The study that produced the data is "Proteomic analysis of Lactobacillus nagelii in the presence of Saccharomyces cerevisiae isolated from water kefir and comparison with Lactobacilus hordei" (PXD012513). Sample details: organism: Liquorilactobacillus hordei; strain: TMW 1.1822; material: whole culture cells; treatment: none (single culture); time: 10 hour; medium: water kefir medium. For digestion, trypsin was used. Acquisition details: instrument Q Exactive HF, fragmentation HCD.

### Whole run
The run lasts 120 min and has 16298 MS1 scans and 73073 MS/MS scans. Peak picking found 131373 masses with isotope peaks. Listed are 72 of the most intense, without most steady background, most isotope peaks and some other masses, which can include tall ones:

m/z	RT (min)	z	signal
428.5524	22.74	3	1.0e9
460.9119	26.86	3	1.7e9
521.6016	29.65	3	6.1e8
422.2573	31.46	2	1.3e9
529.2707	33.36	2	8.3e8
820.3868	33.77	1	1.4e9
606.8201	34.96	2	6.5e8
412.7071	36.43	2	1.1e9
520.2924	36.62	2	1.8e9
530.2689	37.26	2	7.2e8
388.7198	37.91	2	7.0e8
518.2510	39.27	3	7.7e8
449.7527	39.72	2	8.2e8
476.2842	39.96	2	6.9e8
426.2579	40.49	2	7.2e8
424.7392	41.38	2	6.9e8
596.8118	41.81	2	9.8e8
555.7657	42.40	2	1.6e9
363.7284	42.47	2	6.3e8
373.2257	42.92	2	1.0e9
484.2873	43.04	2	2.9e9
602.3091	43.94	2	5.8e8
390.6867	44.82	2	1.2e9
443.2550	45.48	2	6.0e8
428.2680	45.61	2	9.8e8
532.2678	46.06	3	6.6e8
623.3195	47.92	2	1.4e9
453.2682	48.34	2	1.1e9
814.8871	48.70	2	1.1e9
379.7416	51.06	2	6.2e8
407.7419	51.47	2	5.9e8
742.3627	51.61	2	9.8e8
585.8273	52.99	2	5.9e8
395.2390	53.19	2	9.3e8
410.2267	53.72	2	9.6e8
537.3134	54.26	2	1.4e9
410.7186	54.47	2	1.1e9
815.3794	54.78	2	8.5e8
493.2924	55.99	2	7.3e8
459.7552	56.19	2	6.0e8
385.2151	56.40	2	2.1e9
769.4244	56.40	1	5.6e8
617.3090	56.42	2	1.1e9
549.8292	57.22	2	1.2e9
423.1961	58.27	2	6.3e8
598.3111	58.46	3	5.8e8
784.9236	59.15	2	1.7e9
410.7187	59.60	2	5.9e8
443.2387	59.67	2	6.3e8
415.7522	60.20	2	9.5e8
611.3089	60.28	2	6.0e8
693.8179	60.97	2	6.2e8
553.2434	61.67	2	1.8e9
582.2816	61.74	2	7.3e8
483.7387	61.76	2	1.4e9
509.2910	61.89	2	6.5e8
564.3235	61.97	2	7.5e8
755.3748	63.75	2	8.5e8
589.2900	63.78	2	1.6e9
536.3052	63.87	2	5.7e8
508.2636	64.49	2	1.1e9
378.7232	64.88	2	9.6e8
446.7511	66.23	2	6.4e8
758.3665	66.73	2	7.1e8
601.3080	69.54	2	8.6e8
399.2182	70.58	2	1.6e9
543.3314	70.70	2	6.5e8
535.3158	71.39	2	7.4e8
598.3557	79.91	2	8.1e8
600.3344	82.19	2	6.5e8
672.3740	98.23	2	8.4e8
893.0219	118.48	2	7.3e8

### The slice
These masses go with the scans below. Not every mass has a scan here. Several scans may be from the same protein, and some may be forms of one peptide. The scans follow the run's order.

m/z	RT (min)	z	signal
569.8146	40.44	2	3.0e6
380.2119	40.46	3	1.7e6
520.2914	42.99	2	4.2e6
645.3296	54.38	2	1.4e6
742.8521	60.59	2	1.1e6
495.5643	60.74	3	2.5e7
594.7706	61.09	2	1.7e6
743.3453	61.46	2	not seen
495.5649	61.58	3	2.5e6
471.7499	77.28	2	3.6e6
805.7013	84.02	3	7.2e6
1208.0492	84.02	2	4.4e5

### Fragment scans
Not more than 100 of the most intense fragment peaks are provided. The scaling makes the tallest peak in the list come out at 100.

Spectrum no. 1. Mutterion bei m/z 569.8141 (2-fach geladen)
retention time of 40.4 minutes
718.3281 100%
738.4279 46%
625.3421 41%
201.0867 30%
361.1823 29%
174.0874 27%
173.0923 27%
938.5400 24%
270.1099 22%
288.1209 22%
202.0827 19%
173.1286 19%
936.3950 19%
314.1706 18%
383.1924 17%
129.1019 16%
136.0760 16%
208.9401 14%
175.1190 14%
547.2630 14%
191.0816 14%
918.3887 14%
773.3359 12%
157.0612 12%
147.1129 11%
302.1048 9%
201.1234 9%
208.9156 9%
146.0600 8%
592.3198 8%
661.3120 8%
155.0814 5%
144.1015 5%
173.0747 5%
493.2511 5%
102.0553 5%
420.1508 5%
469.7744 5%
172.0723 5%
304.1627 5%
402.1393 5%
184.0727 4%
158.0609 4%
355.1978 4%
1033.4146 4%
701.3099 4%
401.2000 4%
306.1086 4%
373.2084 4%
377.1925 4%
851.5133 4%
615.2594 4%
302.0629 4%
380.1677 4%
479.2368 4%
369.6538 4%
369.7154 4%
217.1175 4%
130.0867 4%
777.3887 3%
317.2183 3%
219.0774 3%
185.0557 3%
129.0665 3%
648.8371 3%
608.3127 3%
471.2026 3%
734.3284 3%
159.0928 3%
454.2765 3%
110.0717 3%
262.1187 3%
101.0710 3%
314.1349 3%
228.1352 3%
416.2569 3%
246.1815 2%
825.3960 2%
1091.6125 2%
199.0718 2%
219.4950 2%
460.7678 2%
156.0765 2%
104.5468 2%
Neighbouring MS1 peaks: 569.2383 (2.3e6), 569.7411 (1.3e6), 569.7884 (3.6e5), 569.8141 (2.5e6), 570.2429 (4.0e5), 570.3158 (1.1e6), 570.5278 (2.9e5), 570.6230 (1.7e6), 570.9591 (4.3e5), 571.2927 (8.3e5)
What each peak is: y1 +K (147.1129), y2 +V (246.1815), y3 +A (317.2183), y4 +H (454.2765), y6 +GN (625.3421), y7 +L (738.4279), y7++ (369.7154), y8 +I (851.5133), y9 +S (938.5400), y9++ (469.7744), b2 +AE (201.0867), b3 +S (288.1209), b4 +I (401.2000), y1-H2O (129.1019), y1-NH3 (130.0867), y6-NH3 (608.3127), y9-H2O++ (460.7678), b3-H2O (270.1099), b4-H2O (383.1924), a2 (173.0923), a4 (373.2084), internal GNHA (380.1677), Imm-E (102.0553), Imm-H (110.0717)
Putative peptide: AESILGNHAVK
Probability correct: 99%
Protein: Conjugal transfer protein (BSQ50_12250, A0A3Q8CGR0, Liquorilactobacillus nagelii)

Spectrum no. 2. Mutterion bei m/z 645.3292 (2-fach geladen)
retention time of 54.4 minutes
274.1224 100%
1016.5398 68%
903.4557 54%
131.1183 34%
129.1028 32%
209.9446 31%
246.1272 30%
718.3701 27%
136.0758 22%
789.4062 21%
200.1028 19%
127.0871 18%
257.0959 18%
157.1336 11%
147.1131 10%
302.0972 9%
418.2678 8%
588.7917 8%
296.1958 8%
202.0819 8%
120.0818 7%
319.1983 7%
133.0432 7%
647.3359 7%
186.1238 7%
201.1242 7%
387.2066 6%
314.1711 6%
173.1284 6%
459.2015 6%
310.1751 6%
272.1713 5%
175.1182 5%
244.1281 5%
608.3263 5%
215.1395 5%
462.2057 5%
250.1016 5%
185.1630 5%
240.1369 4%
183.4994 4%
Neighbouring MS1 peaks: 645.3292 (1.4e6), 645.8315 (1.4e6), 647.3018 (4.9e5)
What each peak is: y1 +K (147.1131), y3 +TA (319.1983), y4 +V (418.2678), y6 +ND (647.3359), y7 +A (718.3701), y8 +A (789.4062), y9 +N (903.4557), y10 +L (1016.5398), y11++ +C[Carbamidomethyl] (588.7917), b2 +IC[Carbamidomethyl] (274.1224), b3 +L (387.2066), y1-H2O (129.1028), y2-NH3 (201.1242), a2 (246.1272), internal C[Carbamidomethyl]LNA (459.2015), Imm-C(cam) (133.0432)
Putative peptide: IC[Carbamidomethyl]LNAANDVTAK
Probability correct: 99%
Protein: Conjugal transfer protein (BSQ50_12250, A0A3Q8CGR0, Liquorilactobacillus nagelii)

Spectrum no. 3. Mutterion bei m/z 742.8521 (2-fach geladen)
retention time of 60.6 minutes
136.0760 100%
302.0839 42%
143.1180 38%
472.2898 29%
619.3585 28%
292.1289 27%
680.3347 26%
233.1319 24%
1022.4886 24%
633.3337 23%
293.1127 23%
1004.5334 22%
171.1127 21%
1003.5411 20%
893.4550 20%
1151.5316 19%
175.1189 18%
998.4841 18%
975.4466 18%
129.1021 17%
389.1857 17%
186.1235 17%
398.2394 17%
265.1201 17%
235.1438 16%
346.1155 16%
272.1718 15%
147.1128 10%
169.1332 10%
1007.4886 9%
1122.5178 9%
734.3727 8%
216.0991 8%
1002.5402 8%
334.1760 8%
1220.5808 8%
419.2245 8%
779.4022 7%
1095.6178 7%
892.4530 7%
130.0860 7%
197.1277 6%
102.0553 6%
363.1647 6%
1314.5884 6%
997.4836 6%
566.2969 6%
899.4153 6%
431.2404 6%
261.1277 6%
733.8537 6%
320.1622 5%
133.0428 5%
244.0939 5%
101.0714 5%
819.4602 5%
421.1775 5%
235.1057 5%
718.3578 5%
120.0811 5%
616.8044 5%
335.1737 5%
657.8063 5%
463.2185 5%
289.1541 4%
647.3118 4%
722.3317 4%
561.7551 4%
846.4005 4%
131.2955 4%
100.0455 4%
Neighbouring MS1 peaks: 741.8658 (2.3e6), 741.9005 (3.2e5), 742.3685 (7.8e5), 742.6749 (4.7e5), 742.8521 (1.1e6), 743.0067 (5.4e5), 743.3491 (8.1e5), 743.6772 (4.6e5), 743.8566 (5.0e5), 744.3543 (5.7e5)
What each peak is: y1 +K (147.1128), y3 +FH (431.2404), y5 +TD (647.3118), y6 +A (718.3578), y7 +Q (846.4005), y8 +E (975.4466), y9 +F (1122.5178), y9++ (561.7551), b3 +AGY (292.1289), b4 +A (363.1647), y1-H2O (129.1021), y1-NH3 (130.0860), a2 (101.0714), Imm-E (102.0553), Imm-F (120.0811), Imm-Y (136.0760)
Putative peptide: AGYAFEQATDFHK
Probability correct: 90%
Protein: Glutamyl-tRNA(Gln) amidotransferase subunit A (gatA, A0A3Q8C8M1, Liquorilactobacillus hordei)

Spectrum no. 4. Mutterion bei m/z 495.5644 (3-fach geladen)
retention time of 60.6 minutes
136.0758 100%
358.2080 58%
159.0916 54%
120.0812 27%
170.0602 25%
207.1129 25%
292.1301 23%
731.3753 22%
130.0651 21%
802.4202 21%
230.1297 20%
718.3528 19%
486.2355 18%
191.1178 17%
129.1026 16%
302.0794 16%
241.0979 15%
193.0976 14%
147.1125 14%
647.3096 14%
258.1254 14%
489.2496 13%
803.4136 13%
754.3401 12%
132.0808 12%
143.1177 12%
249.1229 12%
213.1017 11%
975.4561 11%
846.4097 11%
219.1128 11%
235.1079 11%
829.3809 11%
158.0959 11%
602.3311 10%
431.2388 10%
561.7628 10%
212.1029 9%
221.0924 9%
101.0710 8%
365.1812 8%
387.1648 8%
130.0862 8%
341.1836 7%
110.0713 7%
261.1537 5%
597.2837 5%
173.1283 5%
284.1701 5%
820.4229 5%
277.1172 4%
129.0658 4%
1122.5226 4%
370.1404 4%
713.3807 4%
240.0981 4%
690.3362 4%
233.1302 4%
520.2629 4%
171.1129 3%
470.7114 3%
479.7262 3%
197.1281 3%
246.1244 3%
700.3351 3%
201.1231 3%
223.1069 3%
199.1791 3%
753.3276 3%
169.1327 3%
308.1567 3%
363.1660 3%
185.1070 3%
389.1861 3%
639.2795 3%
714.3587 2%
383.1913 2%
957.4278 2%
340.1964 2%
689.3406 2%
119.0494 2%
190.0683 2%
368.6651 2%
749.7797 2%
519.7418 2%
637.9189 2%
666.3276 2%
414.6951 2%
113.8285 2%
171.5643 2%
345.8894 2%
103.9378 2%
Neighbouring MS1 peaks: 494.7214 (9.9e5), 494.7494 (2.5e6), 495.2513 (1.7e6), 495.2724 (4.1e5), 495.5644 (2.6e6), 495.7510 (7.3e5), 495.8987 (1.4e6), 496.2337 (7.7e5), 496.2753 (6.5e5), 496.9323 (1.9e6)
The same neutral mass as scan 3, in a different charge state and at about the same time. Recurring here: scan 3's y1, y3, y5, y6, y7, y8, y9 and y9++.
What each peak is: y1 +K (147.1125), y2 +H (284.1701), y3 +F (431.2388), y5 +TD (647.3096), y6 +A (718.3528), y7 +Q (846.4097), y8 +E (975.4561), y9 +F (1122.5226), y9++ (561.7628), y10++ +A (597.2837), b2 +AG (129.0658), b3 +Y (292.1301), b4 +A (363.1660), b6 +FE (639.2795), y1-H2O (129.1026), y1-NH3 (130.0862), y6-H2O (700.3351), y7-NH3 (829.3809), a2 (101.0710), Imm-H (110.0713), Imm-F (120.0812), Imm-Y (136.0758)
Putative peptide: AGYAFEQATDFHK
Probability correct: 99%
Protein: Glutamyl-tRNA(Gln) amidotransferase subunit A (gatA, A0A3Q8C8M1, Liquorilactobacillus hordei)
Probable co-eluting peptide: WAEIMPNK/2 at m/z 494.75, with b2 (258.1254), y2 (261.1537), y3 (358.2080), b3 (387.1648), y4 (489.2496), y5 (602.3311), y6 (731.3753)

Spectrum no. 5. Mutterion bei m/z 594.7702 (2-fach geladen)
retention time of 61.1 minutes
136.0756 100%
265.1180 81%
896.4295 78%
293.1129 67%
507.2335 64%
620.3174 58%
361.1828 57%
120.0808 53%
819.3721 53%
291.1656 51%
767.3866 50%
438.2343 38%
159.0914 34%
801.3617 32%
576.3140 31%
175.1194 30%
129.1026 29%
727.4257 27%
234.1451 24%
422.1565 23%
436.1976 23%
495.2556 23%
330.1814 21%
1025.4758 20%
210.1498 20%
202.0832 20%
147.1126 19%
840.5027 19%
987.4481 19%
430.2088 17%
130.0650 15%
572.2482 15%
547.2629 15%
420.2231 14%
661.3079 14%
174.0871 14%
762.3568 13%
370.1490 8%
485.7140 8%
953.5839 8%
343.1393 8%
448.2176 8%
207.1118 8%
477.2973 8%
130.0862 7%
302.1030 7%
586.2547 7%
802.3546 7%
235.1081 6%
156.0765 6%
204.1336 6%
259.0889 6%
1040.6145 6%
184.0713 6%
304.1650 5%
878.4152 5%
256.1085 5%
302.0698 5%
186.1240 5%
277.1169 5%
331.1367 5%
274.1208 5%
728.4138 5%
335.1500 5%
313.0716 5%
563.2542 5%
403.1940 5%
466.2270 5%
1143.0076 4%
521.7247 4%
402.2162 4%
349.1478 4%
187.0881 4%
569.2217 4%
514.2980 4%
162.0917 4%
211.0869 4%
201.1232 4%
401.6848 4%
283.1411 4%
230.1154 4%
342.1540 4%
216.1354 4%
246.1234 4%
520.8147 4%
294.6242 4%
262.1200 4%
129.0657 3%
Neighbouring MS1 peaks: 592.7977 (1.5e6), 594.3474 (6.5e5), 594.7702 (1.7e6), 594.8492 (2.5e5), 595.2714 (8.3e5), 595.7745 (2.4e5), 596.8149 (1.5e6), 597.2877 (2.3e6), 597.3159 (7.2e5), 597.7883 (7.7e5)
What each peak is: y1 +R (175.1194), y2 +C[Carbamidomethyl] (335.1500), y3 +T (436.1976), y4 +A (507.2335), y5 +L (620.3174), y6 +F (767.3866), y7 +E (896.4295), y8 +E (1025.4758), b2 +YE (293.1129), b3 +E (422.1565), b4 +F (569.2217), y7-H2O (878.4152), a2 (265.1180), parent-NH3++ (586.2547), internal EF (277.1169), Imm-F (120.0808), Imm-Y (136.0756)
Putative peptide: YEEFLATC[Carbamidomethyl]R
Probability correct: 99%
Protein: Conjugal transfer protein (BSQ50_12250, A0A3Q8CGR0, Liquorilactobacillus nagelii)

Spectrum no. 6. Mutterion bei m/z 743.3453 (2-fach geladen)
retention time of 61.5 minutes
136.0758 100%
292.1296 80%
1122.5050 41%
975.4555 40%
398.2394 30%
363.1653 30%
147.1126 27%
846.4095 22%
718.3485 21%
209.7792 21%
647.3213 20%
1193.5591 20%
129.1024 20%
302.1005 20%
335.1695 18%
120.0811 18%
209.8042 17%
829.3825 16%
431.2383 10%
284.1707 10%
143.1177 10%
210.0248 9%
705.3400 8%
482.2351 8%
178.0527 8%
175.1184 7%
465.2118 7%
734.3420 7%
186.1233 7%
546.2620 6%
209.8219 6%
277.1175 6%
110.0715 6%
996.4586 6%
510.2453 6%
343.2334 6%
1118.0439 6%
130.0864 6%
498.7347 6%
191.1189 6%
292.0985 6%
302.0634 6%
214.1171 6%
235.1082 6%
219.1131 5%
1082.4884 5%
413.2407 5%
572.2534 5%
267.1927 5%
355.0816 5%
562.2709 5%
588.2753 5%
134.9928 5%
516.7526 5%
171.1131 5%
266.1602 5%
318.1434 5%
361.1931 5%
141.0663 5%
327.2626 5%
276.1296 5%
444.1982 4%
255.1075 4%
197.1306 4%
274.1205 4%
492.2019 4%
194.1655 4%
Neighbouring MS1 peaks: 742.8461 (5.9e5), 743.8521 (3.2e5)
What each peak is: y1 +K (147.1126), y2 +H (284.1707), y3 +F (431.2383), y4 +D (546.2620), y5 +T (647.3213), y6 +A (718.3485), y7 +Q (846.4095), y8 +E (975.4555), y9 +F (1122.5050), y10 +A (1193.5591), b3 +AGY (292.1296), b4 +A (363.1653), y1-H2O (129.1024), y1-NH3 (130.0864), y2-H2O (266.1602), y7-NH3 (829.3825), y10-H2O++ (588.2753), b3-H2O (274.1205), a4 (335.1695), internal AF-CO (191.1189), internal AF (219.1131), internal YA (235.1082), internal FE (277.1175), Imm-H (110.0715), Imm-F (120.0811), Imm-Y (136.0758)
Putative peptide: AGYAFEQATDFHK selected as M+1
Probability correct: 99%
Protein: Glutamyl-tRNA(Gln) amidotransferase subunit A (gatA, A0A3Q8C8M1, Liquorilactobacillus hordei)

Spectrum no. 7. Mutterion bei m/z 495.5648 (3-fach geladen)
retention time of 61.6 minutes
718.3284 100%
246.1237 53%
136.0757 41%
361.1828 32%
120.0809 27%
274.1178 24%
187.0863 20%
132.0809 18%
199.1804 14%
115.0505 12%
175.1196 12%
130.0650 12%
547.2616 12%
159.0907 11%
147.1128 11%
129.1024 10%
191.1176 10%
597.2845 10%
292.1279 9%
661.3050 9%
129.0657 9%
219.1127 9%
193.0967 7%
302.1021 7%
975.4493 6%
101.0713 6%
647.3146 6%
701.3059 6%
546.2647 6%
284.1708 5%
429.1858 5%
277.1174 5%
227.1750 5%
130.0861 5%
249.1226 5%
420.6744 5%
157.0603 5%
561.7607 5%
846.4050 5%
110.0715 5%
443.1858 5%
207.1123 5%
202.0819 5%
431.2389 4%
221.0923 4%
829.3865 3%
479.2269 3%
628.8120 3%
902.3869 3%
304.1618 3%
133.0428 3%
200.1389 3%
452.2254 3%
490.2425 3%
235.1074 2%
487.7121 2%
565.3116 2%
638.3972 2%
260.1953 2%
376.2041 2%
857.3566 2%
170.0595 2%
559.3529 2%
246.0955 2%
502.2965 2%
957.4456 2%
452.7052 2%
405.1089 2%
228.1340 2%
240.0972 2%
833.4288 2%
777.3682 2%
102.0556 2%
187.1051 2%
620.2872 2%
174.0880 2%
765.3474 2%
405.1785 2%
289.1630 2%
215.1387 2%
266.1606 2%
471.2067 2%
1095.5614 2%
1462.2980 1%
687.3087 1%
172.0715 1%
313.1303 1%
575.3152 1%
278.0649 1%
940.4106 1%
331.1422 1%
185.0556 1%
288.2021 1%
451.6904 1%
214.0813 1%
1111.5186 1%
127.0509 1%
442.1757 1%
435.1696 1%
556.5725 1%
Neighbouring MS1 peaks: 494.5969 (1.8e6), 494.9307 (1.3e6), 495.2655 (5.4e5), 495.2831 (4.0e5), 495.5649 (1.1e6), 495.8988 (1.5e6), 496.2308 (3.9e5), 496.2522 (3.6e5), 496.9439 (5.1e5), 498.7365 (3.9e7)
The same precursor as scan 4. Recurring here: that scan's y1, y2, y3, y5, y7, y8, y9++ and y10++.
What each peak is: y1 +K (147.1128), y2 +H (284.1708), y3 +F (431.2389), y4 +D (546.2647), y5 +T (647.3146), y7 +QA (846.4050), y8 +E (975.4493), y9++ +F (561.7607), y10++ +A (597.2845), b2 +AG (129.0657), b3 +Y (292.1279), y1-H2O (129.1024), y1-NH3 (130.0861), y2-H2O (266.1606), y7-NH3 (829.3865), y8-H2O (957.4456), y8-H2O++ (479.2269), b3-H2O (274.1178), a2 (101.0713), internal FEQ (405.1785), Imm-E (102.0556), Imm-H (110.0715), Imm-F (120.0809), Imm-Y (136.0757)
Putative peptide: AGYAFEQATDFHK
Probability correct: 99%
Protein: Glutamyl-tRNA(Gln) amidotransferase subunit A (gatA, A0A3Q8C8M1, Liquorilactobacillus hordei)

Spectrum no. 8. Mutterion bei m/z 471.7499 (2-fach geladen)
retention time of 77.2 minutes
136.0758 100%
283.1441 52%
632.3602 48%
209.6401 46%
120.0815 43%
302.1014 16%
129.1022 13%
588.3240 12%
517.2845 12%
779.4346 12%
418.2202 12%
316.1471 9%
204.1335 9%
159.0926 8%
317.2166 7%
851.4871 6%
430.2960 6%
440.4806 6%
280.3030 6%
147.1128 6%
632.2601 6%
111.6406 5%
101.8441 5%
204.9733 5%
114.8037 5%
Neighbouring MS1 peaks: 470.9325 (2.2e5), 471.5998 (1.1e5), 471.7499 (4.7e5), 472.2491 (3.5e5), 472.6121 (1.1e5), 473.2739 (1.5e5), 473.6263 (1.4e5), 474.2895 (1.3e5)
What each peak is: y1 +K (147.1128), y2 +G (204.1335), y3 +L (317.2166), y4 +L (430.2960), y6 +SD (632.3602), y7 +F (779.4346), y1-H2O (129.1022), a2 (283.1441), internal SDL (316.1471), Imm-F (120.0815), Imm-Y (136.0758)
Putative peptide: YFSDLLGK
Probability correct: 99%
Protein: Conjugal transfer protein (BSQ50_12250, A0A3Q8CGR0, Liquorilactobacillus nagelii)

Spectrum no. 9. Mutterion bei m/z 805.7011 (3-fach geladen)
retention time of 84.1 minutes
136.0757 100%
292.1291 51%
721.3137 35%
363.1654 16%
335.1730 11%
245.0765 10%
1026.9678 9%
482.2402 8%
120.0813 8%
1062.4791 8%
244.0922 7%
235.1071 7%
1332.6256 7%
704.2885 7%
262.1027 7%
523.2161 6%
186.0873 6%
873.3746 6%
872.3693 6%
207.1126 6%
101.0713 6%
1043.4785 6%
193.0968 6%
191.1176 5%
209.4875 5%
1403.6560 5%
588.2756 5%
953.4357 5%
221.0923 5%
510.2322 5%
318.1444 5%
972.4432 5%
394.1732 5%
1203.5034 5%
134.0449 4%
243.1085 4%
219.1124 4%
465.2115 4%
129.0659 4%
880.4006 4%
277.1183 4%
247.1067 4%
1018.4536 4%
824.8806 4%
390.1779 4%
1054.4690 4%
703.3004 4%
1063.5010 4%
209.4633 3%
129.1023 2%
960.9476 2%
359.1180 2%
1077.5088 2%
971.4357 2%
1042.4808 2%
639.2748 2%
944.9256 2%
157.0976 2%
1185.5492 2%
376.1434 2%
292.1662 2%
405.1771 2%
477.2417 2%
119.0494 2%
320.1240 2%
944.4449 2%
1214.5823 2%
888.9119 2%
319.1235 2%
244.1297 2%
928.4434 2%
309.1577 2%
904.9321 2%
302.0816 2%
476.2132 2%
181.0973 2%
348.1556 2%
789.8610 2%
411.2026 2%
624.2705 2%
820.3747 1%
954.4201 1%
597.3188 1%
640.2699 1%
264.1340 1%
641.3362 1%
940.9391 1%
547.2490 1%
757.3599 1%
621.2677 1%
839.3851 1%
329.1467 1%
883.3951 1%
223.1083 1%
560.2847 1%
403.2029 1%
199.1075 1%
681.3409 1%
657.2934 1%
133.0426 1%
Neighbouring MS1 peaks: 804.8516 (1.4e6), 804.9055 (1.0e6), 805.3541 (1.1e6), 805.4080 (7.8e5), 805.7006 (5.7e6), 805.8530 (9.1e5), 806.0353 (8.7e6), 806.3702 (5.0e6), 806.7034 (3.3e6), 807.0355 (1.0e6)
Relative to scan 3, this peptide measures about 930.39 Da heavier. Recurring here: scan 3's b3 and b4. Shifted by that mass, divided by the ion's charge: that scan's y1 to 1077.5088 (y10 here), y9++ to 1026.9678 (y18++ here).
What each peak is: y1 +D (134.0449), y2 +Q (262.1027), y3 +G (319.1235), y4 +G (376.1434), y5 +F (523.2161), y6 +T (624.2705), y7 +P (721.3137), y8 +V (820.3747), y10 +KE (1077.5088), y11 +H (1214.5823), y15++ (824.8806), y16++ +Q (888.9119), y17++ +E (953.4357), y18++ +F (1026.9678), y19++ +A (1062.4791), b2 +AG (129.0659), b3 +Y (292.1291), b4 +A (363.1654), b5 +F (510.2322), b6 +E (639.2748), y2-H2O (244.0922), y2-NH3 (245.0765), y4-NH3 (359.1180), y7-H2O (703.3004), y7-NH3 (704.2885), y16-NH3++ (880.4006), y17-NH3++ (944.9256), y18-NH3++ (1018.4536), b6-H2O (621.2677), b15-NH3++ (839.3851), a2 (101.0713), a3 (264.1340), a4 (335.1730), a5 (482.2402), internal PT-H2O (181.0973), internal GQ (186.0873), internal AF-CO (191.1176), internal GY-CO (193.0968), internal PT (199.1075), internal YA-CO (207.1126), internal AF (219.1124), internal GY (221.0923), internal YA (235.1071), internal GGQ (243.1085), internal FE (277.1183), internal EQA (329.1467), internal AFE (348.1556), internal FGGQ (390.1779), internal FEQ (405.1771), internal AFEQ (476.2132), internal PTFGGQ (588.2756), Imm-F (120.0813), Imm-Y (136.0757)
Putative peptide: AGYAFEQATDFHKEVPTFGGQD
Probability correct: 99%
Protein: Glutamyl-tRNA(Gln) amidotransferase subunit A (gatA, A0A3Q8C8M1, Liquorilactobacillus hordei)
Probable co-eluting peptide: GVSYC[Carbamidomethyl]AVC[Carbamidomethyl]DGAFFR/2 at m/z 804.85, with b2 (157.0976), b3 (244.1297), y7 (872.3693), y8 (971.4357), y9 (1042.4808)

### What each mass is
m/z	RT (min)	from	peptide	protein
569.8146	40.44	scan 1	AESILGNHAVK	Conjugal transfer protein (A0A3Q8CGR0)
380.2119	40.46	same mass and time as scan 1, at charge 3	AESILGNHAVK	Conjugal transfer protein (A0A3Q8CGR0)
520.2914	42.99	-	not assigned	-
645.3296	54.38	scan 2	IC[Carbamidomethyl]LNAANDVTAK	Conjugal transfer protein (A0A3Q8CGR0)
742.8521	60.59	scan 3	AGYAFEQATDFHK	gatA
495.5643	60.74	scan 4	AGYAFEQATDFHK	gatA
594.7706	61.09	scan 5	YEEFLATC[Carbamidomethyl]R	Conjugal transfer protein (A0A3Q8CGR0)
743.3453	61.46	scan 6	AGYAFEQATDFHK selected as M+1	gatA
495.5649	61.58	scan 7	AGYAFEQATDFHK	gatA
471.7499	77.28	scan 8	YFSDLLGK	Conjugal transfer protein (A0A3Q8CGR0)
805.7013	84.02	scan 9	AGYAFEQATDFHKEVPTFGGQD	gatA
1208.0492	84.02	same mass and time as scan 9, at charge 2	AGYAFEQATDFHKEVPTFGGQD	gatA

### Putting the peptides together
- Scans 1, 2, 5 and 8: 4 peptides of Conjugal transfer protein (BSQ50_12250, A0A3Q8CGR0, Liquorilactobacillus nagelii). These scans cover residues 298-306 and 331-361 of its 517 residues.
- Scans 3, 4, 6, 7 and 9: 2 peptides of Glutamyl-tRNA(Gln) amidotransferase subunit A (gatA, A0A3Q8C8M1, Liquorilactobacillus hordei). These scans cover residues 466-487 of its 487 residues.